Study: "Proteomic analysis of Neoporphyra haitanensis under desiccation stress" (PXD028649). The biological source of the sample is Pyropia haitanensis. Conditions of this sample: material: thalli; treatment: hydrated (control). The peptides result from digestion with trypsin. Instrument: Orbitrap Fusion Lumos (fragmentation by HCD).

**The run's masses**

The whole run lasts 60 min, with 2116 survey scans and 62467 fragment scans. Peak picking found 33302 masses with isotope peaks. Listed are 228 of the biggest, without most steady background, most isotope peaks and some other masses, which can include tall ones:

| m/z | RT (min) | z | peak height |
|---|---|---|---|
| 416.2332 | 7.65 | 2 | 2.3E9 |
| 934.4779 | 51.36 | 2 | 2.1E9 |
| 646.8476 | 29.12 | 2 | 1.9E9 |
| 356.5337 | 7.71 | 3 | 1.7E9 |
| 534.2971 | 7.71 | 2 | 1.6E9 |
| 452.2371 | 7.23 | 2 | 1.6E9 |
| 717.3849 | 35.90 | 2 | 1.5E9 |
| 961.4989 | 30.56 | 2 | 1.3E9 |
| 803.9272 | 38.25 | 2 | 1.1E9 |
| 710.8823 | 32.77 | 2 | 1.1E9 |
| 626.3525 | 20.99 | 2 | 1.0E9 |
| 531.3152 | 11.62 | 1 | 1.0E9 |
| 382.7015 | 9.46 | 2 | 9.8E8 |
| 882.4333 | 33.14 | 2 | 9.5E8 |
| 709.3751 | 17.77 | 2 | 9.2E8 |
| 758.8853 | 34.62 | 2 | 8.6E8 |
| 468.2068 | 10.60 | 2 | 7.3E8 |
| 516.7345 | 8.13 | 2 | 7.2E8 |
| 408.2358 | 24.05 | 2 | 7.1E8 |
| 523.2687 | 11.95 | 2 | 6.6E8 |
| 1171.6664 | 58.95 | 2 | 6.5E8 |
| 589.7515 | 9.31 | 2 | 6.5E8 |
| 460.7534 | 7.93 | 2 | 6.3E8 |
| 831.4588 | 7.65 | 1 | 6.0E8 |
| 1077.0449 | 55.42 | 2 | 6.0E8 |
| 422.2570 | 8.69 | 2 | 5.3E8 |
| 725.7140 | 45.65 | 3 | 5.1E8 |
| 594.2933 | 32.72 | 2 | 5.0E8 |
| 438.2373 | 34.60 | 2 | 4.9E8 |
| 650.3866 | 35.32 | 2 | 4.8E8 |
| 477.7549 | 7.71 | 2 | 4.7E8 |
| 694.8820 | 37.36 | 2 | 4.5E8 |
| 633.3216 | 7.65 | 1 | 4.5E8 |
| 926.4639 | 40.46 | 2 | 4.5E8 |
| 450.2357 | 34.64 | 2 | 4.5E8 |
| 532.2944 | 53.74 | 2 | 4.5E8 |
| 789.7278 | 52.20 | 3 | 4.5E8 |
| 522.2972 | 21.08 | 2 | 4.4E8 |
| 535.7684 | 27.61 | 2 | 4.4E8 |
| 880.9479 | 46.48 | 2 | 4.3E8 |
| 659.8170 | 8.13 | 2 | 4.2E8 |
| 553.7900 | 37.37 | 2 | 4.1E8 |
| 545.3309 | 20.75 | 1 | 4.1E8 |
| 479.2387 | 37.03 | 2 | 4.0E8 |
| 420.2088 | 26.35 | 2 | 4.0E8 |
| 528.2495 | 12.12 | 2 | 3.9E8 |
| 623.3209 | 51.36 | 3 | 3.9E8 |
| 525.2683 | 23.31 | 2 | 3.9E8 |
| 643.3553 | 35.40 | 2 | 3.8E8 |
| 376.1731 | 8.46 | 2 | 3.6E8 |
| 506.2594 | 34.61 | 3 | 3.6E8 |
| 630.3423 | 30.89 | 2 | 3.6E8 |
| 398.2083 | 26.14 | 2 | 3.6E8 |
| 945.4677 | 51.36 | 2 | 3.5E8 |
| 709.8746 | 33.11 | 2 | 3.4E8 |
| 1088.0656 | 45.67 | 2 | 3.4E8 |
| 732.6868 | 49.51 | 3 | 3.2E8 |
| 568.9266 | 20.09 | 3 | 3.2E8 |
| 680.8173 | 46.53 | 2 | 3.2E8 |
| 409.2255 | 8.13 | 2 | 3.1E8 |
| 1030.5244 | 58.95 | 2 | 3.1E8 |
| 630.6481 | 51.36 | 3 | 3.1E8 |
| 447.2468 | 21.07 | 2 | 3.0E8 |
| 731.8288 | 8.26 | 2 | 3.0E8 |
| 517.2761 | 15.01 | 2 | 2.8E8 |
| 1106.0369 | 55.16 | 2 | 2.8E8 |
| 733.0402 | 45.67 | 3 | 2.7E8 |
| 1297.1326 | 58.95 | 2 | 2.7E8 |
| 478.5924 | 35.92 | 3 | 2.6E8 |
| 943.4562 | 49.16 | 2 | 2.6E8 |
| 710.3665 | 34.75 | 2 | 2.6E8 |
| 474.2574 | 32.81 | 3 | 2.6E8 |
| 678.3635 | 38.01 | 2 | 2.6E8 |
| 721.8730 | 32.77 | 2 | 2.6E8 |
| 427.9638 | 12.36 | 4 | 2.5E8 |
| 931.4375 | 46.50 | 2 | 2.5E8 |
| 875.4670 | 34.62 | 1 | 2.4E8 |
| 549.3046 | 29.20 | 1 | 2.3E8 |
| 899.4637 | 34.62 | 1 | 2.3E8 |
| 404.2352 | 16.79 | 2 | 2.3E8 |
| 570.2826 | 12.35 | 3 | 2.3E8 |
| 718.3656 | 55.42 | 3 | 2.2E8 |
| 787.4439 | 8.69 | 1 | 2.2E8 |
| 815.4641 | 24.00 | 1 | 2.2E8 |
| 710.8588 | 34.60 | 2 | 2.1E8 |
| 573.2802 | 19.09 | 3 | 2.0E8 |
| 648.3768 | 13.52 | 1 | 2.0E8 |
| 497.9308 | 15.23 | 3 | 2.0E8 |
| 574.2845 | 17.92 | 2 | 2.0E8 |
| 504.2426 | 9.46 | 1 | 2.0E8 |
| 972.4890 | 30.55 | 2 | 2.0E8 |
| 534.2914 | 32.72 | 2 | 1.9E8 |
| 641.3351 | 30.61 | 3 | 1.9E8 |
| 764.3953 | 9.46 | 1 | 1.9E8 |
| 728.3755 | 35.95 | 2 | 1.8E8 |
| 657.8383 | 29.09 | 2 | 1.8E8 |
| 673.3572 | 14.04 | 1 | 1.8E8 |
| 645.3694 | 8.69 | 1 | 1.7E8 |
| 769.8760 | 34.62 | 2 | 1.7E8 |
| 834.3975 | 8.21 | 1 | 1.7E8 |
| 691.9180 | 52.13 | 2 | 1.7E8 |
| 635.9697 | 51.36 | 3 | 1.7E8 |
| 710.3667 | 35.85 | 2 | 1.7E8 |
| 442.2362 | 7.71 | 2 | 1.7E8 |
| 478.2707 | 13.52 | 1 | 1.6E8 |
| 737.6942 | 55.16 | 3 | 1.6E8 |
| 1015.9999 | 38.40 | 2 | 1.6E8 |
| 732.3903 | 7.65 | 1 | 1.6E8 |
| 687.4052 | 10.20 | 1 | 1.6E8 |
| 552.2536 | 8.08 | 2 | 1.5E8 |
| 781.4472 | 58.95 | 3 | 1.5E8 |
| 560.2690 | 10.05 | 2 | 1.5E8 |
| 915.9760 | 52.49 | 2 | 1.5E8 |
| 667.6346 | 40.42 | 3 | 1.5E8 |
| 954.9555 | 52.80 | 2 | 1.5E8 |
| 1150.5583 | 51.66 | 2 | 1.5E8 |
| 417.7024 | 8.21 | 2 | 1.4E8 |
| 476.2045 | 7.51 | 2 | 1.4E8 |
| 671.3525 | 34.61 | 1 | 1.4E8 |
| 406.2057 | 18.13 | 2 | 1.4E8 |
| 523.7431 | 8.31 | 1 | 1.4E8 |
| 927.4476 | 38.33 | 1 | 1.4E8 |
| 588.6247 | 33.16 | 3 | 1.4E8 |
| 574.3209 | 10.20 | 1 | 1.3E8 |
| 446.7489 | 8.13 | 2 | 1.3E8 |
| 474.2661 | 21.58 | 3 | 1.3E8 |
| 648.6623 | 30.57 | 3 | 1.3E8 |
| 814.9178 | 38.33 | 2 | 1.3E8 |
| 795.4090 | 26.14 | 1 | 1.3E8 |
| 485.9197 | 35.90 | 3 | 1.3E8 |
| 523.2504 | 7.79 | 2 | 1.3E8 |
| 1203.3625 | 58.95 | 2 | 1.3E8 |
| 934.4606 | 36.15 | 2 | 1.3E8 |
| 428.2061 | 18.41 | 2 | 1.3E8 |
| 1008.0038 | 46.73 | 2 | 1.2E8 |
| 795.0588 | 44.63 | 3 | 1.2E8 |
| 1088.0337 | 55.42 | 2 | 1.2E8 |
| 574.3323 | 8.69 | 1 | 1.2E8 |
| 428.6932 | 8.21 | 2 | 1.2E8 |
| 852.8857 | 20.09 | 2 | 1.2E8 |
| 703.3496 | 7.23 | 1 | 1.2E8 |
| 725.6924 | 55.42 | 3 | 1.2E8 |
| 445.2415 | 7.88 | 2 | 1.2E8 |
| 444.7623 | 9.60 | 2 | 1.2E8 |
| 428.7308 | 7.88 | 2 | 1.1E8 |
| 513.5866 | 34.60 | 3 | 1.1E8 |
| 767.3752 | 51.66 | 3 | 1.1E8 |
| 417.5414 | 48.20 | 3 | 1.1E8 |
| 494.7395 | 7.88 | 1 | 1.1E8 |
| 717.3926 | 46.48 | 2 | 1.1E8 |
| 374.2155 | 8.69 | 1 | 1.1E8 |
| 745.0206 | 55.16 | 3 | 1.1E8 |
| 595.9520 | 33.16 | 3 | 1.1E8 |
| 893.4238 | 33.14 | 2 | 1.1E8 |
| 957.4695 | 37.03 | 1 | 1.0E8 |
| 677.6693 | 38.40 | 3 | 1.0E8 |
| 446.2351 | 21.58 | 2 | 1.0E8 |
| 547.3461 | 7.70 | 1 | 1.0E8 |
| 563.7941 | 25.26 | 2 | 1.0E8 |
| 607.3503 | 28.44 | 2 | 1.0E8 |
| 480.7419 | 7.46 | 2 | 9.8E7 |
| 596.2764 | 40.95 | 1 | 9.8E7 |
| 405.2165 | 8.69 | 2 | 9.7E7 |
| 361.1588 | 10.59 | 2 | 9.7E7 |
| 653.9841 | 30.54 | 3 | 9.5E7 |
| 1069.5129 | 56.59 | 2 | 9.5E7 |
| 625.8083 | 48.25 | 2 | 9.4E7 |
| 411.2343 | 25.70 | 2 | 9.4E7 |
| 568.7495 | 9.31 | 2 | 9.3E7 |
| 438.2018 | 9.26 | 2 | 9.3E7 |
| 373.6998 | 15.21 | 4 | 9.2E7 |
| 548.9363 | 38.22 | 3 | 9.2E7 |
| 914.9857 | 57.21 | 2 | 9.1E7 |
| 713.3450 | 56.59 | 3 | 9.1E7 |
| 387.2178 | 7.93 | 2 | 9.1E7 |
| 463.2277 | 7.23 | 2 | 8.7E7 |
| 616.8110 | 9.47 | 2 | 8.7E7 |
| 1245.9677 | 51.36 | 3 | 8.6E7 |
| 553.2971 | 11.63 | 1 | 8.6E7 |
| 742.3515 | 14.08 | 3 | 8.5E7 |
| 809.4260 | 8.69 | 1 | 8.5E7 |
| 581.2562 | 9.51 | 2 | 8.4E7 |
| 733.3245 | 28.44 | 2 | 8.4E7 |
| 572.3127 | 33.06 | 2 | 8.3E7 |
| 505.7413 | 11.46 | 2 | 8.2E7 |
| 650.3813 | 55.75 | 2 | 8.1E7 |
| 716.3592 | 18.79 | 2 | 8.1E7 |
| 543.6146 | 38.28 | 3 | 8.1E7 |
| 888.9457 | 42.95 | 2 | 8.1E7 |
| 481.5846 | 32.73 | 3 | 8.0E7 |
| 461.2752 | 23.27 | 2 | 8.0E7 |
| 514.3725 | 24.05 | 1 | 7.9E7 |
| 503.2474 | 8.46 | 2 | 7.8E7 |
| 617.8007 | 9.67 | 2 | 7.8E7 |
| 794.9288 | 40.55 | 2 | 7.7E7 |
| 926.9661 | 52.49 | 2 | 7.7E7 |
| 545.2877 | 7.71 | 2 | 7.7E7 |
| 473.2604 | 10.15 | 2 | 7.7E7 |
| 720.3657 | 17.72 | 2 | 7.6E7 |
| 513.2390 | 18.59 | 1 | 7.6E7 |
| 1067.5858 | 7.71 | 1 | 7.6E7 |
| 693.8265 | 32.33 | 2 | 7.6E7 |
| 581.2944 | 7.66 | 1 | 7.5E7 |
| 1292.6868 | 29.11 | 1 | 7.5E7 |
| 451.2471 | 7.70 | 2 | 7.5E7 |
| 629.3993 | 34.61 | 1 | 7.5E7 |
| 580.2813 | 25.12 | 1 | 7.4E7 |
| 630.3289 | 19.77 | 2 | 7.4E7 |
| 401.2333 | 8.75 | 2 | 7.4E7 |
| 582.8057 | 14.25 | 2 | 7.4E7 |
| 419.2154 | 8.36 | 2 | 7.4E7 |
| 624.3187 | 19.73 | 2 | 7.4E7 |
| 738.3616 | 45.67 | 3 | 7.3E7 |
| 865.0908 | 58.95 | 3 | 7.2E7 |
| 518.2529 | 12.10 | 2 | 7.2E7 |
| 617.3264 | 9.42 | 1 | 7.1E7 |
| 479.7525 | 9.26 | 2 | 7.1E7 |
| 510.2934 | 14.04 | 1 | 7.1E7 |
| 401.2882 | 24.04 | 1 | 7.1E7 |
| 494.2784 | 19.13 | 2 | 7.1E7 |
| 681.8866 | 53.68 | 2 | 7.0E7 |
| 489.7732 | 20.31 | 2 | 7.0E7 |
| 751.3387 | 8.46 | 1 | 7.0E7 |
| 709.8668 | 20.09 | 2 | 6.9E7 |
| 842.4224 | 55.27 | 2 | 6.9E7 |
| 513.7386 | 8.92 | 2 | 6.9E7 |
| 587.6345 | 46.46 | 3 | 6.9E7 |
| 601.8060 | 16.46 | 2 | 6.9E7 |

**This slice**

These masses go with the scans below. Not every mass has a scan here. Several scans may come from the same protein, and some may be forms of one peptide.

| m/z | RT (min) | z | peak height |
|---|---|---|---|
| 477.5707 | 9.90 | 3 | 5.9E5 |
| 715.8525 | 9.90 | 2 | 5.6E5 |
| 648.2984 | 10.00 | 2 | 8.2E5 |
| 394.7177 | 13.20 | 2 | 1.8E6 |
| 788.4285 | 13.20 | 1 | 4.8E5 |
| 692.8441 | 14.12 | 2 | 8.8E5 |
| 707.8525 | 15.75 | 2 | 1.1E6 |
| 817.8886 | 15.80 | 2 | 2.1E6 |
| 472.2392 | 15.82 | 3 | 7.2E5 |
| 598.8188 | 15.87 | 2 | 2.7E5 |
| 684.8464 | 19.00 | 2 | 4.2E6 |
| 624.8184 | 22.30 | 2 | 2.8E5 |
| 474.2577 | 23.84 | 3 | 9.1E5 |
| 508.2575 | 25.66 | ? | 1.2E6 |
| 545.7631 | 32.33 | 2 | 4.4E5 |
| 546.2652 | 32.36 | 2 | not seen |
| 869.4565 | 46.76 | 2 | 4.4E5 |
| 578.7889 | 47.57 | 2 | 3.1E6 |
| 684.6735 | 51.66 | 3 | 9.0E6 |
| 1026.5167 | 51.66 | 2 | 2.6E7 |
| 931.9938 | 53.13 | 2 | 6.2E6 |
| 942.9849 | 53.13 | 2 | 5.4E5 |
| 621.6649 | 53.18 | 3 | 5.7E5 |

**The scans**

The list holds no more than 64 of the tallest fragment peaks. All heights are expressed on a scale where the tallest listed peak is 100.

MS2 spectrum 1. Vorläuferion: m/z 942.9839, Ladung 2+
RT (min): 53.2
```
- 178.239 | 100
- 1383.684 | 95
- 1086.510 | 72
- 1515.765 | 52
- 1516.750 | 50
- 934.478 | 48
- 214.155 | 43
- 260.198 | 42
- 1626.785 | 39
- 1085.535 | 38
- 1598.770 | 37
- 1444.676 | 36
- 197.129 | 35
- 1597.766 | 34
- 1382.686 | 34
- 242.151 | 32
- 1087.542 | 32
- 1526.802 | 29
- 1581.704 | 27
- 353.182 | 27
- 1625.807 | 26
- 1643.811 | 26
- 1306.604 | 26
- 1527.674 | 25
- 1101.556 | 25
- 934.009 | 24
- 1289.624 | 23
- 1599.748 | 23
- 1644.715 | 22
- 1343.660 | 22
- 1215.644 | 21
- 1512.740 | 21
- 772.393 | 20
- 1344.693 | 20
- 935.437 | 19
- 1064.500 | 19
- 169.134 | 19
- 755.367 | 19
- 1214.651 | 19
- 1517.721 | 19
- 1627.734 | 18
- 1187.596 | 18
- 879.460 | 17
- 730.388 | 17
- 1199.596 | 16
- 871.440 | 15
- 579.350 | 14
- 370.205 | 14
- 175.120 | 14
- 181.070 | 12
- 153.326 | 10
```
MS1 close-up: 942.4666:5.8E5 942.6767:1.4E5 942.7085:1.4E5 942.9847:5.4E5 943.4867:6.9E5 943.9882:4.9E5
Peptide candidates: {"QLQATELEELEYGVIK, carrying a sodium ion in place of a proton (+21.982 Da) at an undetermined site": 0.90}
Annotation:
y_2: 260.198
y_5: 579.350
y_9: 1101.556
y_10: 1214.651
y_11: 1343.660
y_13: 1515.765
y_14: 1643.811
b_2: 242.151
b_3: 370.205
b_8: 935.437
b_9: 1064.500
b_11: 1306.604
y_14-H2O: 1625.807
y_14-NH3: 1626.785
b_3-NH3: 353.182
a_2: 214.155
p-NH3^2+: 934.478

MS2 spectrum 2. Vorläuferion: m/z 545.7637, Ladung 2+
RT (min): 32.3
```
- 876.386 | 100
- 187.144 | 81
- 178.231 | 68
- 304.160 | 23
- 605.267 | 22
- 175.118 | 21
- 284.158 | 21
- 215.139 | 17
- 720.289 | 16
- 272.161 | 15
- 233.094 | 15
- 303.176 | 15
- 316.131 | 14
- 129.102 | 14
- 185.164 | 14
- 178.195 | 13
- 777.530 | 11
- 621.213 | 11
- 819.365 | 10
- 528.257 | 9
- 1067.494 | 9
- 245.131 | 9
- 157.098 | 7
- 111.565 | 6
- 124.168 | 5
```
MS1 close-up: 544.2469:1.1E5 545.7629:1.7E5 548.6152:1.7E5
Peptide candidates: {"TLGVDWDER": 0.99}
Annotation:
y_1: 175.118
y_2: 304.160
y_4: 605.267
y_5: 720.289
y_6: 819.365
y_7: 876.386
b_2: 215.139
b_3: 272.161
a_2: 187.144
internal GV-CO: 129.102
internal GV: 157.098

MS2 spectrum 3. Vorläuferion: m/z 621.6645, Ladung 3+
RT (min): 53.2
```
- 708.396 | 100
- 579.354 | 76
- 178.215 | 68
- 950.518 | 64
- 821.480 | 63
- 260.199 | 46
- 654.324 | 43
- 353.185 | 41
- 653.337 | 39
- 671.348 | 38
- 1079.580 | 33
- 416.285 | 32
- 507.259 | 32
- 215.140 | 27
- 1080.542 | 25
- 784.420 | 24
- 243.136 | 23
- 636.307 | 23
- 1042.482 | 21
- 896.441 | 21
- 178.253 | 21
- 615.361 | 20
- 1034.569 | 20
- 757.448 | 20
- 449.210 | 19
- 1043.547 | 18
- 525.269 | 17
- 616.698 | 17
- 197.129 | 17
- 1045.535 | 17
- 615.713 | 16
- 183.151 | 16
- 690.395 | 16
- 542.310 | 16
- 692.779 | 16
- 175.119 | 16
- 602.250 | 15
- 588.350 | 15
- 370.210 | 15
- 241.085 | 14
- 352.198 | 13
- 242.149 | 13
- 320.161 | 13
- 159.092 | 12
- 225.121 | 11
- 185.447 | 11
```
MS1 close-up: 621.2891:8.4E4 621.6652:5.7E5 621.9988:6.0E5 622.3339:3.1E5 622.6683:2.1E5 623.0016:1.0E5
Against scan 1, the neutral mass is about 21.98 Da lighter. The peaks in common include scan 1's b_2, b_3, y_2 and y_5. Moved by the same mass: that scan's y_9 to 1079.580.
Peptide candidates: {"QLQATELEELEYGVIK": 0.99}
Annotation:
y_2: 260.199
y_4: 416.285
y_5: 579.354
y_6: 708.396
y_7: 821.480
y_8: 950.518
y_9: 1079.580
b_2: 242.149
b_3: 370.210
b_6: 671.348
b_7: 784.420
y_6-H2O: 690.395
b_2-NH3: 225.121
b_3-H2O: 352.198
b_3-NH3: 353.185
b_5-NH3: 525.269
b_6-H2O: 653.337
b_8-NH3: 896.441
internal EL-CO: 215.140
internal EL: 243.136
internal YGV: 320.161

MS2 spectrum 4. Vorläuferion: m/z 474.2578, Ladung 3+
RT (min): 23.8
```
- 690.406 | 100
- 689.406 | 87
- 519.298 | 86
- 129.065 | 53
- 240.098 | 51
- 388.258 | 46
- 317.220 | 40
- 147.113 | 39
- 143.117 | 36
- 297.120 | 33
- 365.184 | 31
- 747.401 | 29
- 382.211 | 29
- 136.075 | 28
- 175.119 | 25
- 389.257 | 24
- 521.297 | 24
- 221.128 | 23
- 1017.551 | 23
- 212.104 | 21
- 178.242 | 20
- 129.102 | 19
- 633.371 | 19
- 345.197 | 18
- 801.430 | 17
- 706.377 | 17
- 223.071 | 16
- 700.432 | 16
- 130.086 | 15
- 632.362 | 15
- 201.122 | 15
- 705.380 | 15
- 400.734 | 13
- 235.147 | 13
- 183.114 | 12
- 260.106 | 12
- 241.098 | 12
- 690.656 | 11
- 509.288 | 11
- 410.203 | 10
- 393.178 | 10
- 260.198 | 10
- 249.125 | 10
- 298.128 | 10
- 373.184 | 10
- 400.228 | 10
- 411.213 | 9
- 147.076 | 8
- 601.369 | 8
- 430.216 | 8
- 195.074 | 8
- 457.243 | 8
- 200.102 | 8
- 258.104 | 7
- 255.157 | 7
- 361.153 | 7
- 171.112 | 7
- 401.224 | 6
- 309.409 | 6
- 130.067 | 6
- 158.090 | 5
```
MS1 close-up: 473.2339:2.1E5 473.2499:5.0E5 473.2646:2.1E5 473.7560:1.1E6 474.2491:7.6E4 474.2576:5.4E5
Peptide candidates: none found

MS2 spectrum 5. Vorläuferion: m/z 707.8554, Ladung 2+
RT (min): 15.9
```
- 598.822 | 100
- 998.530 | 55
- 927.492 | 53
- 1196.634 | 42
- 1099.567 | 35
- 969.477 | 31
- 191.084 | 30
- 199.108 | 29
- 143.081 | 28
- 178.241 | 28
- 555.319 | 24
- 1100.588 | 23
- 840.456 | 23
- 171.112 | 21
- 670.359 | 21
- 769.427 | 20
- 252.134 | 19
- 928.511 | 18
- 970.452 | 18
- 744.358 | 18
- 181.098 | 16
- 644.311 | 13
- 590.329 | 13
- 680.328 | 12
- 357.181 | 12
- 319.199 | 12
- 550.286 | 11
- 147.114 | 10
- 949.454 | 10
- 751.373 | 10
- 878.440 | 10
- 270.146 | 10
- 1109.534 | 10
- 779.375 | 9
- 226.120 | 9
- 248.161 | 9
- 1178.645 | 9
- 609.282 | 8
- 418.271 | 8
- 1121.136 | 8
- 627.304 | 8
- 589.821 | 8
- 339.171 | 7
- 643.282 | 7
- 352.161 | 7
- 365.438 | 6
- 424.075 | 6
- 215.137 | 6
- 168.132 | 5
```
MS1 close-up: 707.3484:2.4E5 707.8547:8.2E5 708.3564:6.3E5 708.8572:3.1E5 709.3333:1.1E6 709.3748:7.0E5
Peptide candidates: {"SMPTASAVDHVATK": 0.99}
Annotation:
y_1: 147.114
y_2: 248.161
y_3: 319.199
y_4: 418.271
y_5: 555.319
y_6: 670.359
y_7: 769.427
y_8: 840.456
y_9: 927.492
y_10: 998.530
y_11: 1099.567
y_11^2+: 550.286
y_12: 1196.634
y_12^2+: 598.822
y_12-H2O^2+: 589.821
a_2: 191.084
internal AV: 171.112
internal PT-H2O: 181.098
internal PT: 199.108
internal PTA-H2O: 252.134
internal PTA: 270.146
internal VDH: 352.161
internal PTAS: 357.181

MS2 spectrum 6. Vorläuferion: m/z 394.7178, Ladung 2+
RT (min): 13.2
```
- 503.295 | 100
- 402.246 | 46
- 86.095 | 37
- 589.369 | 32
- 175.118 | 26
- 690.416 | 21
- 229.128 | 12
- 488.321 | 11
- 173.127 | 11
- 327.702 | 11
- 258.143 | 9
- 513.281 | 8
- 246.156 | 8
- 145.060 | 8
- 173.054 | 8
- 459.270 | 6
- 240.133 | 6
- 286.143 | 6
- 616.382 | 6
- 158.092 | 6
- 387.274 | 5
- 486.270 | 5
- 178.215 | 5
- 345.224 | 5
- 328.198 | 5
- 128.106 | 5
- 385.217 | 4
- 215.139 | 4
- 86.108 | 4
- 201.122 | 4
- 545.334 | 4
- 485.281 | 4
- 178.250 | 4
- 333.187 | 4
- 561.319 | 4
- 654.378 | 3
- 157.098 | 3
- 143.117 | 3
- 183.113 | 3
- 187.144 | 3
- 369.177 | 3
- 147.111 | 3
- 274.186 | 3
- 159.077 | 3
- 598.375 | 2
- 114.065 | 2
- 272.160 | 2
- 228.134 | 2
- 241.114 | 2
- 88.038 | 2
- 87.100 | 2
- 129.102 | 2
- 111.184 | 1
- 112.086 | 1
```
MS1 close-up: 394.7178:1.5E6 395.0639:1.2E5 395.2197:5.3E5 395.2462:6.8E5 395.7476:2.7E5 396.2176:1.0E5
Peptide candidates: {"DGLTGVAR": 0.99}
Annotation:
y_1: 175.118
y_2: 246.156
y_3: 345.224
y_4: 402.246
y_5: 503.295
y_6: 616.382
b_2: 173.054
b_3: 286.143
y_1-NH3: 158.092
y_2-NH3: 229.128
y_3-NH3: 328.198
y_4-NH3: 385.217
y_5-H2O: 485.281
y_5-NH3: 486.270
y_6-H2O: 598.375
b_4-H2O: 369.177
a_1: 88.038
a_2: 145.060
a_3: 258.143
internal GV-CO: 129.102
internal GV: 157.098
internal TG: 159.077
internal LT-CO: 187.144
internal LT: 215.139
internal GVA: 228.134
internal GLT: 272.160
immonium L/I: 86.095
immonium R-NH3: 112.086
immonium L/I isotope: 87.100

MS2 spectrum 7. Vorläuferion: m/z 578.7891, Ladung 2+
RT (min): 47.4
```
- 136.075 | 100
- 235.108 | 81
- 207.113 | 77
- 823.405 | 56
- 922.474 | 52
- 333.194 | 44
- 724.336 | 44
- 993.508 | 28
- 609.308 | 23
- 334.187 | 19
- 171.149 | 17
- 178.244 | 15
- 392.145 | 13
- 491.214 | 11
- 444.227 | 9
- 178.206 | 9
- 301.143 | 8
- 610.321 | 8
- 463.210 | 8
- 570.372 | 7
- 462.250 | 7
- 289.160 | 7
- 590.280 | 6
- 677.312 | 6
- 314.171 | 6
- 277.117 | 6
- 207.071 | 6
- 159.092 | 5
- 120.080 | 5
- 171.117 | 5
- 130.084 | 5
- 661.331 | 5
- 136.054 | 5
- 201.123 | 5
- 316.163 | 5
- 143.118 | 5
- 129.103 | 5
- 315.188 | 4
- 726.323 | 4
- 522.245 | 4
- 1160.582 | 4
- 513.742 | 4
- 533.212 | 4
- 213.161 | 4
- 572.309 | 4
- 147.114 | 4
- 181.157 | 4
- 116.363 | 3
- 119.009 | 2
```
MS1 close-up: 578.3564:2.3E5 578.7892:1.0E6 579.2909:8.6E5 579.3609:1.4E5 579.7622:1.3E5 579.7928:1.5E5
Peptide candidates: {"YAVVDFEWK": 0.99}
Annotation:
y_1: 147.114
y_2: 333.194
y_4: 609.308
y_5: 724.336
y_6: 823.405
y_7: 922.474
y_8: 993.508
b_2: 235.108
y_1-H2O: 129.103
y_3-H2O: 444.227
a_2: 207.113
internal VVD: 314.171
internal DFE: 392.145
internal VDFE: 491.214
immonium F: 120.080
immonium Y: 136.075
immonium W: 159.092

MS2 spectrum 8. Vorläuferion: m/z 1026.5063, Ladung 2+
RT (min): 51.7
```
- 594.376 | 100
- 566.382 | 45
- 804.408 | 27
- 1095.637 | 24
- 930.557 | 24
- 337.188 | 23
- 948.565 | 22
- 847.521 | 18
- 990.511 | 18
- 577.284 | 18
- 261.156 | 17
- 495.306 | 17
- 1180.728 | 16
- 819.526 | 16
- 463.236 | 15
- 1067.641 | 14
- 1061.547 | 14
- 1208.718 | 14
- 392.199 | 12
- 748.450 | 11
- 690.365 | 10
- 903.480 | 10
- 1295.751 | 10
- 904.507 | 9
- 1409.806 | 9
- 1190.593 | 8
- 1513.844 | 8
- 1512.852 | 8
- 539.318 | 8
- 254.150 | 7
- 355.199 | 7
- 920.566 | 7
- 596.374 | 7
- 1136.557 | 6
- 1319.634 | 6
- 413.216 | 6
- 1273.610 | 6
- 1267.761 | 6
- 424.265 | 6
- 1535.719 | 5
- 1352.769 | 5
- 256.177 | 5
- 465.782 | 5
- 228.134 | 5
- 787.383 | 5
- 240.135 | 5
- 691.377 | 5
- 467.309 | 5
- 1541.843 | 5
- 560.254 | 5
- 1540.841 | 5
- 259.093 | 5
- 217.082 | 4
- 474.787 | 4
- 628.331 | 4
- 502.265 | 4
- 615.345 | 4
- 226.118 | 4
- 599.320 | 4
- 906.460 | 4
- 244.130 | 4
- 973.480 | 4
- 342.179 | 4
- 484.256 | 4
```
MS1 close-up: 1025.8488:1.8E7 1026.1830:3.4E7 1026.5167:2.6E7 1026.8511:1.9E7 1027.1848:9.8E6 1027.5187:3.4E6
Peptide candidates: {"QLYFNLHTEMFPGGELR": 0.90}
Annotation:
y_6: 628.331
y_8: 906.460
y_10: 1136.557
y_11: 1273.610
y_10-NH3^2+: 560.254

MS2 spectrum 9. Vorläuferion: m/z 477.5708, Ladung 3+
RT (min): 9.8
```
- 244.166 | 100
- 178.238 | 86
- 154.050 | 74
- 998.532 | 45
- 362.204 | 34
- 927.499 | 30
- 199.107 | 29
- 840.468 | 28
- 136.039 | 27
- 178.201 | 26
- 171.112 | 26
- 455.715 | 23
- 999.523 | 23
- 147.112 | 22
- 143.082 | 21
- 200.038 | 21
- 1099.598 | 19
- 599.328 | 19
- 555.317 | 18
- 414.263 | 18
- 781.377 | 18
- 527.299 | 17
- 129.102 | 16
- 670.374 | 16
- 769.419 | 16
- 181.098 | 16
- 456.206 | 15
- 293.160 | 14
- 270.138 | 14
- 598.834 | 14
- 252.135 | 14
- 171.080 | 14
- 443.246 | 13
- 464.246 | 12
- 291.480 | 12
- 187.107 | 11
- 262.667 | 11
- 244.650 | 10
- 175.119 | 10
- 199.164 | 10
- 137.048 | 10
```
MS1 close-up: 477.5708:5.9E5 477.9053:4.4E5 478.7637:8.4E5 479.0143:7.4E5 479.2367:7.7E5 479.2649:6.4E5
Relative to scan 5, the neutral mass is about 15.99 Da heavier. The peaks in common include that scan's y_1, y_5, y_7, y_8, y_9 and y_10.
Peptide candidates: {"SM(+15.99)PTASAVDHVATK": 0.90}
Annotation:
y_1: 147.112
y_5: 555.317
y_7: 769.419
y_8: 840.468
y_9: 927.499
y_9^2+: 464.246
y_10: 998.532
y_1-H2O: 129.102

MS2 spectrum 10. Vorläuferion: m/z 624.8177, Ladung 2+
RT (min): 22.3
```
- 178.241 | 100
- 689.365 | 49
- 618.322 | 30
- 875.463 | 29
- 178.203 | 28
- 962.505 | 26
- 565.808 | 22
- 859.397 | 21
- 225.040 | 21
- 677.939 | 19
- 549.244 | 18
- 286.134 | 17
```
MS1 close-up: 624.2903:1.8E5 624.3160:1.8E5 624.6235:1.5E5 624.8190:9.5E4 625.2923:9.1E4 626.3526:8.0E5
Peptide candidates: {"DGLSSVASAAGGAGK with an M+1 precursor": 0.90}
Annotation:
y_8: 618.322
y_9: 689.365
y_11: 875.463
y_12: 962.505
b_3: 286.134

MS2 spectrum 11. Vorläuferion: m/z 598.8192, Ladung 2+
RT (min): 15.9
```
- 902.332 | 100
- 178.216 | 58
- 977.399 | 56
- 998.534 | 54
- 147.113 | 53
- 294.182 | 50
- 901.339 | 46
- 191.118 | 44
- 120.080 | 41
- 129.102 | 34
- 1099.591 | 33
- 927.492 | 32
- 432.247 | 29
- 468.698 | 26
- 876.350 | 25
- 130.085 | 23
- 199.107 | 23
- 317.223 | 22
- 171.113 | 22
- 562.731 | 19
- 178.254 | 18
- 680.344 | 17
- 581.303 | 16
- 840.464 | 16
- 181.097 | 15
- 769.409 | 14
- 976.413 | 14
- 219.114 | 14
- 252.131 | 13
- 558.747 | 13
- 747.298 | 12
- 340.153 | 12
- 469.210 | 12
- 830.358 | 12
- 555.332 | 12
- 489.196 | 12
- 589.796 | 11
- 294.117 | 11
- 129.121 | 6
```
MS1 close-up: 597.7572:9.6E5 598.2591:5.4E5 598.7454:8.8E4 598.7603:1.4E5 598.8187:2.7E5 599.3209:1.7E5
Compared with scan 5, the neutral mass is about 218.07 Da lighter. Shared peaks include that scan's y_1, y_5, y_8, y_9, y_10 and y_11.
Peptide candidates: {"PTASAVDHVATK": 0.99}
Annotation:
y_1: 147.113
y_5: 555.332
y_7: 769.409
y_8: 840.464
y_9: 927.492
y_10: 998.534
y_11: 1099.591
b_2: 199.107
y_1-H2O: 129.102
y_1-NH3: 130.085
b_2-H2O: 181.097
b_3-H2O: 252.131
a_2: 171.113

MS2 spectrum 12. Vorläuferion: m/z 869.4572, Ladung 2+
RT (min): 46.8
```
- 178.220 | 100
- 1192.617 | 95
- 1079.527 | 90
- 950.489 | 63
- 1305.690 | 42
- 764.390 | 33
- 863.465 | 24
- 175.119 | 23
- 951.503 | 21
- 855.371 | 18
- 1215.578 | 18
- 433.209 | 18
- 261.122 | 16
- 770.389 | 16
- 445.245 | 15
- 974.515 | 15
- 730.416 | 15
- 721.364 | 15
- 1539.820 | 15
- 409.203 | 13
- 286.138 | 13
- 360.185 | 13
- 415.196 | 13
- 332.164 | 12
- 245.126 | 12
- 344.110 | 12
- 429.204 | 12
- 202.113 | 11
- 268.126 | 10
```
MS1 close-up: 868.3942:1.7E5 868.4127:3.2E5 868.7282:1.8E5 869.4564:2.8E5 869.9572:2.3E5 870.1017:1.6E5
Peptide candidates: {"TPSFLLESVSTSGTVGR": 0.99}
Annotation:
y_1: 175.119
y_8: 764.390
y_9: 863.465
y_10: 950.489
y_11: 1079.527
y_12: 1192.617
y_13: 1305.690
y_15: 1539.820
y_15^2+: 770.389
b_3: 286.138
b_4: 433.209
b_9: 974.515
b_3-H2O: 268.126
b_4-H2O: 415.196
internal PSFL: 445.245

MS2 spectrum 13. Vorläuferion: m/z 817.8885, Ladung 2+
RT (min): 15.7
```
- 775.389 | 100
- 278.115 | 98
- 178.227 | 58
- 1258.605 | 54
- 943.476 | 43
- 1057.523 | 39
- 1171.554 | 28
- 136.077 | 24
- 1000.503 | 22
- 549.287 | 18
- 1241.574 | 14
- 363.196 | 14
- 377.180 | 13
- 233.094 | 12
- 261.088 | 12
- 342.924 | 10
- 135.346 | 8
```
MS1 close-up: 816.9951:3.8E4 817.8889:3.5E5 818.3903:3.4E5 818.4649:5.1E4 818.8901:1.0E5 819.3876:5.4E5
Peptide candidates: {"YNVSNGGPAPESVTDK": 0.99}
Annotation:
y_5: 549.287
y_7: 775.389
y_9: 943.476
y_10: 1000.503
y_11: 1057.523
y_12: 1171.554
y_13: 1258.605
b_2: 278.115
b_3: 377.180
y_13-NH3: 1241.574
b_2-NH3: 261.088
immonium Y: 136.077

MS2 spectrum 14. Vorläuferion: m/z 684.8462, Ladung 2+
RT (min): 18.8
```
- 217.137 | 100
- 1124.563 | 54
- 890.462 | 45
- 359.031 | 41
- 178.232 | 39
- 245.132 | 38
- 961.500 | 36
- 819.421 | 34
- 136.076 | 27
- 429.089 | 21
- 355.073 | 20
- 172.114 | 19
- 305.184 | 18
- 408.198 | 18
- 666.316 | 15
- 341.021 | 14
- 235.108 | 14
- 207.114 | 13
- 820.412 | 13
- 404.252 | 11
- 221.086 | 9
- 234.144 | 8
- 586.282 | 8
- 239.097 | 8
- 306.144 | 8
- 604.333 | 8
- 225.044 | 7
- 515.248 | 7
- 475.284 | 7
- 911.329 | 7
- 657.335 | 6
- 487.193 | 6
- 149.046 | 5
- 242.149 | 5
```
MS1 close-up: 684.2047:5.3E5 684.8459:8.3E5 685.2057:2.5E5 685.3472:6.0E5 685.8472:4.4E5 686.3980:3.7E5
Peptide candidates: {"MIYAASQEAVASK": 0.99}
Annotation:
y_2: 234.144
y_3: 305.184
y_4: 404.252
y_5: 475.284
y_6: 604.333
y_8: 819.421
y_9: 890.462
y_10: 961.500
y_11: 1124.563
b_2: 245.132
b_3: 408.198
a_2: 217.137
internal YA-CO: 207.114
internal YA: 235.108
internal AVA: 242.149
internal YAA: 306.144
immonium Y: 136.076

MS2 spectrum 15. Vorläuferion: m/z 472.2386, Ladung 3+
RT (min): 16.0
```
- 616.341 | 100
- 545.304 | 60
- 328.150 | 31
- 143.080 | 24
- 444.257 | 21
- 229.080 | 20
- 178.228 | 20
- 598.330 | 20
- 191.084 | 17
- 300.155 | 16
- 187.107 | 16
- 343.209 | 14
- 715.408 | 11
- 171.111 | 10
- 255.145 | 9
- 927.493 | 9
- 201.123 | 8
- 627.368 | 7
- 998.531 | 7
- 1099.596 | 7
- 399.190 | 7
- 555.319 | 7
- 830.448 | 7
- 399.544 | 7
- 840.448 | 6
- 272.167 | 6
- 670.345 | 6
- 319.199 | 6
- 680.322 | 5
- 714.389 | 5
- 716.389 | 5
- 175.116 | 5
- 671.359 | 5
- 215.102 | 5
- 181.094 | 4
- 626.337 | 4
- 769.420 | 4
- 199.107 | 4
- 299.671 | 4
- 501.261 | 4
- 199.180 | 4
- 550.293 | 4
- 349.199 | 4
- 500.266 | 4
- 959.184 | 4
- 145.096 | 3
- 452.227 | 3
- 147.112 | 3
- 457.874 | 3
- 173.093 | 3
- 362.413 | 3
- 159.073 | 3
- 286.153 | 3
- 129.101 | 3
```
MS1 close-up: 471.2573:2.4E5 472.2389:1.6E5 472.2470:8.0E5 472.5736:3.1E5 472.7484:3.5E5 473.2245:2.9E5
Same neutral mass as scan 5, in a different charge state and at about the same time. Shared peaks include that scan's y_3, y_5, y_6, y_7, y_8, y_9, y_10 and y_11^2+.
Peptide candidates: {"SMPTASAVDHVATK": 0.90}
Annotation:
y_1: 147.112
y_3: 319.199
y_5: 555.319
y_6: 670.345
y_7: 769.420
y_8: 840.448
y_9: 927.493
y_10: 998.531
y_11: 1099.596
y_11^2+: 550.293
y_12^3+: 399.544
y_1-H2O: 129.101
y_4-NH3^2+: 201.123
a_2: 191.084

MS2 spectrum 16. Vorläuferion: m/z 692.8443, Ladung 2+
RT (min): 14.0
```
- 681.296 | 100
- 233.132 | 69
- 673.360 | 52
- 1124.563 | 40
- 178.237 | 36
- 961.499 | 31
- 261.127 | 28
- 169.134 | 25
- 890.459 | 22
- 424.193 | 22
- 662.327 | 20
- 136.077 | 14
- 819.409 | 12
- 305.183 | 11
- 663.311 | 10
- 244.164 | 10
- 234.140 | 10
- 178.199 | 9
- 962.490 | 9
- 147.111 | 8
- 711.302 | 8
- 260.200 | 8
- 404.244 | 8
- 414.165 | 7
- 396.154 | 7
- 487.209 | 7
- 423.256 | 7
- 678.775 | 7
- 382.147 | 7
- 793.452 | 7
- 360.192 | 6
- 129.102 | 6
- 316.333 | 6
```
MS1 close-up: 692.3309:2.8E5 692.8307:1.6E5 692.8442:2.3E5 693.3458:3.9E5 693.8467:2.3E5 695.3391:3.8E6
Compared with scan 14, this peptide measures about 16.00 Da heavier. Recurring here: scan 14's y_3, y_4, y_8, y_9, y_10 and y_11. Moved by the same mass: that scan's b_2 to 261.127, b_3 to 424.193.
Peptide candidates: {"M(+15.99)IYAASQEAVASK": 0.99}
Annotation:
y_1: 147.111
y_3: 305.183
y_4: 404.244
y_8: 819.409
y_9: 890.459
y_10: 961.499
y_11: 1124.563
b_2: 261.127
b_3: 424.193
y_1-H2O: 129.102
b_3-CH4SO: 360.192
a_2: 233.132
immonium Y: 136.077

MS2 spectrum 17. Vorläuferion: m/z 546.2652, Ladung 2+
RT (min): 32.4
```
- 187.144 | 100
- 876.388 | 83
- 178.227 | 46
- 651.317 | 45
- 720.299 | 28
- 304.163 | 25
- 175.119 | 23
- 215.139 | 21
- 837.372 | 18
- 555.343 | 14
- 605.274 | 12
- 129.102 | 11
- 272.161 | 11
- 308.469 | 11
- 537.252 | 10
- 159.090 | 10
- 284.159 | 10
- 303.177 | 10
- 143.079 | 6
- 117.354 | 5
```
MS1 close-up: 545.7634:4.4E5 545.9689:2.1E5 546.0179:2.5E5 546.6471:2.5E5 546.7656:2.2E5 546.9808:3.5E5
Peptide candidates: {"TLGVDWDER with an M+1 precursor": 0.99}
Annotation:
y_1: 175.119
y_2: 304.163
y_4: 605.274
y_5: 720.299
y_7: 876.388
b_2: 215.139
b_3: 272.161
a_2: 187.144
p-NH3^2+: 537.252
immonium W: 159.090

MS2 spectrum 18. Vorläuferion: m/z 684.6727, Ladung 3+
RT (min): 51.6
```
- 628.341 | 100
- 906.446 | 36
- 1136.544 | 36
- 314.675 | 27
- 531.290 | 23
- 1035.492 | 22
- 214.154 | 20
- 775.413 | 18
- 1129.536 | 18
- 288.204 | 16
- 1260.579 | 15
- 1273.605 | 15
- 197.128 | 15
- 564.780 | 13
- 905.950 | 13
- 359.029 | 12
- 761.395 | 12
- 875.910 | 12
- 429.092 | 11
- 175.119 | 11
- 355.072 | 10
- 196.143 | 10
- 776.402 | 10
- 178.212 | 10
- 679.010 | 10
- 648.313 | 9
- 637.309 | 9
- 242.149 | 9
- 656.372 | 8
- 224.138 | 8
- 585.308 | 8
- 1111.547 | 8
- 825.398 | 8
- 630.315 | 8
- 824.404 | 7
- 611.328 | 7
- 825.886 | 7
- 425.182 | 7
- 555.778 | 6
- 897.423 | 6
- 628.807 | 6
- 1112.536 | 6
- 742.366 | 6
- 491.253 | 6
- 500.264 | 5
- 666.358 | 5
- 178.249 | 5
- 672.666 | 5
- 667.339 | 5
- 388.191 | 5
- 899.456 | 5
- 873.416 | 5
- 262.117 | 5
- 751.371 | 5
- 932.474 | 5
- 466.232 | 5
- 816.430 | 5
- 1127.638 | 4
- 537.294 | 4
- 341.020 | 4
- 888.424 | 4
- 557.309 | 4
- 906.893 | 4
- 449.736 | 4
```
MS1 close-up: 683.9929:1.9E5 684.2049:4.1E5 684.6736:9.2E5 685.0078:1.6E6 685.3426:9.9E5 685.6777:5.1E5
The same neutral mass as scan 8, at another charge and at about the same time. Shared peaks include that scan's y_6, y_8, y_10 and y_11.
Peptide candidates: {"QLYFNLHTEMFPGGELR": 0.99}
Annotation:
y_1: 175.119
y_2: 288.204
y_5: 531.290
y_6: 628.341
y_6^2+: 314.675
y_7: 775.413
y_8: 906.446
y_9: 1035.492
y_10: 1136.544
y_11: 1273.605
y_11^2+: 637.309
y_14^2+: 824.404
b_2: 242.149
y_13-NH3^2+: 742.366
y_15-NH3^2+: 897.423
b_2-H2O: 224.138
b_3-NH3: 388.191
b_5-H2O: 648.313
b_6-H2O: 761.395
b_7-NH3: 899.456
b_7-H2O^2+: 449.736
b_8-H2O^2+: 500.264
b_9-NH3: 1129.536
b_9-H2O^2+: 564.780
b_10-NH3: 1260.579
a_2: 214.154
internal FN: 262.117
internal YFN: 425.182

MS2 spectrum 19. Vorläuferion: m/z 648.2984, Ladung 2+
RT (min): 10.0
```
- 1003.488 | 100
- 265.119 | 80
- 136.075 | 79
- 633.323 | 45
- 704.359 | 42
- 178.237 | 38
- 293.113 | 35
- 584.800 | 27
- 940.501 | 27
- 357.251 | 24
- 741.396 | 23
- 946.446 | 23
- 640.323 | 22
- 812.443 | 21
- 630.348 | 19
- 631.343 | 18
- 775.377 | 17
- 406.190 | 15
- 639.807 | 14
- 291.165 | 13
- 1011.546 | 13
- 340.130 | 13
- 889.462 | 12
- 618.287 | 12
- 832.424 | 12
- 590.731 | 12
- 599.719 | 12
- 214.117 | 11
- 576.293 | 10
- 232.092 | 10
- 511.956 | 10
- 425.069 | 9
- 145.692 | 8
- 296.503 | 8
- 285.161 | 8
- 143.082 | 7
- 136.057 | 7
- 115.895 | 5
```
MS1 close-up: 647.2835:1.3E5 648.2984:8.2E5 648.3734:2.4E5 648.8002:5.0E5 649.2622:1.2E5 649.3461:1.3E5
Peptide candidates: {"YEGGGGAAGGLDGSK": 0.99}
Annotation:
y_3: 291.165
y_4: 406.190
y_6: 576.293
y_7: 633.323
y_8: 704.359
y_10: 832.424
y_12: 946.446
y_13: 1003.488
b_2: 293.113
a_2: 265.119
internal AA: 143.082
immonium Y: 136.075

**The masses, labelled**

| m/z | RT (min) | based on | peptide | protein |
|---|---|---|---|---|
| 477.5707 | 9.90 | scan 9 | SM(+15.99)PTASAVDHVATK | Uncharacterized protein (A0ACC3CJL4) |
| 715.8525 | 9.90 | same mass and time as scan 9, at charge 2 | SM(+15.99)PTASAVDHVATK | Uncharacterized protein (A0ACC3CJL4) |
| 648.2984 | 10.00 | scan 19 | YEGGGGAAGGLDGSK | Uncharacterized protein (A0ACC3BXE7) |
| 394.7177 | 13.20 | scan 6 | DGLTGVAR | Uncharacterized protein (A0ACC3CJL4) |
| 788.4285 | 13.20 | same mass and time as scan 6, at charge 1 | DGLTGVAR | Uncharacterized protein (A0ACC3CJL4) |
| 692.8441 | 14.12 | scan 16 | M(+15.99)IYAASQEAVASK | Uncharacterized protein (A0ACC3BKF2) |
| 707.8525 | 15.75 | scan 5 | SMPTASAVDHVATK | Uncharacterized protein (A0ACC3CJL4) |
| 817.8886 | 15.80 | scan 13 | YNVSNGGPAPESVTDK | Uncharacterized protein (A0ACC3CJL4) |
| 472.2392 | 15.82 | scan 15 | SMPTASAVDHVATK | Uncharacterized protein (A0ACC3CJL4) |
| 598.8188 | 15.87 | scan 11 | PTASAVDHVATK | Uncharacterized protein (A0ACC3CJL4) |
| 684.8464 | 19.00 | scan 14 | MIYAASQEAVASK | Uncharacterized protein (A0ACC3BKF2) |
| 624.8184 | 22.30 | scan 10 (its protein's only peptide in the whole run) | DGLSSVASAAGGAGK with an M+1 precursor | Uncharacterized protein (A0ACC3C340) (rests on one peptide) |
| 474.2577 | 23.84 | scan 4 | unknown | - |
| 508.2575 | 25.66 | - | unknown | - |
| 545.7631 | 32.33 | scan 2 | TLGVDWDER | Uncharacterized protein (A0ACC3BVU8) |
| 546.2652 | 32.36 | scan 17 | TLGVDWDER with an M+1 precursor | Uncharacterized protein (A0ACC3BVU8) |
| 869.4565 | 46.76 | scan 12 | TPSFLLESVSTSGTVGR | Uncharacterized protein (A0ACC3BKN8) |
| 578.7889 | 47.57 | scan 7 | YAVVDFEWK | Uncharacterized protein (A0ACC3BKF2) |
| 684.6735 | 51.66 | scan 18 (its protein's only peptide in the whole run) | QLYFNLHTEMFPGGELR | Uncharacterized protein (A0ACC3BJH0) (rests on one peptide) |
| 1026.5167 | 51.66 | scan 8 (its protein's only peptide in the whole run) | QLYFNLHTEMFPGGELR | Uncharacterized protein (A0ACC3BJH0) (rests on one peptide) |
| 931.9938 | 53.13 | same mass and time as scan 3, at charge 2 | QLQATELEELEYGVIK | Uncharacterized protein (A0ACC3BKF2) |
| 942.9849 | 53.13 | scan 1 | QLQATELEELEYGVIK, carrying a sodium ion in place of a proton (+21.982 Da) at an undetermined site | Uncharacterized protein (A0ACC3BKF2) |
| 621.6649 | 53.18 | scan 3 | QLQATELEELEYGVIK | Uncharacterized protein (A0ACC3BKF2) |

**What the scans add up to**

- Scans 1, 3, 7, 14 and 16: 3 peptides of Uncharacterized protein (I4F81_001003, A0ACC3BKF2, Pyropia yezoensis). These scans cover residues 69-77, 103-115 and 122-137 of its 142 residues.
- Scans 5, 6, 9, 11, 13 and 15: 4 peptides of Uncharacterized protein (I4F81_012622, A0ACC3CJL4, Pyropia yezoensis). These scans cover residues 131-146 and 339-360 of its 586 residues.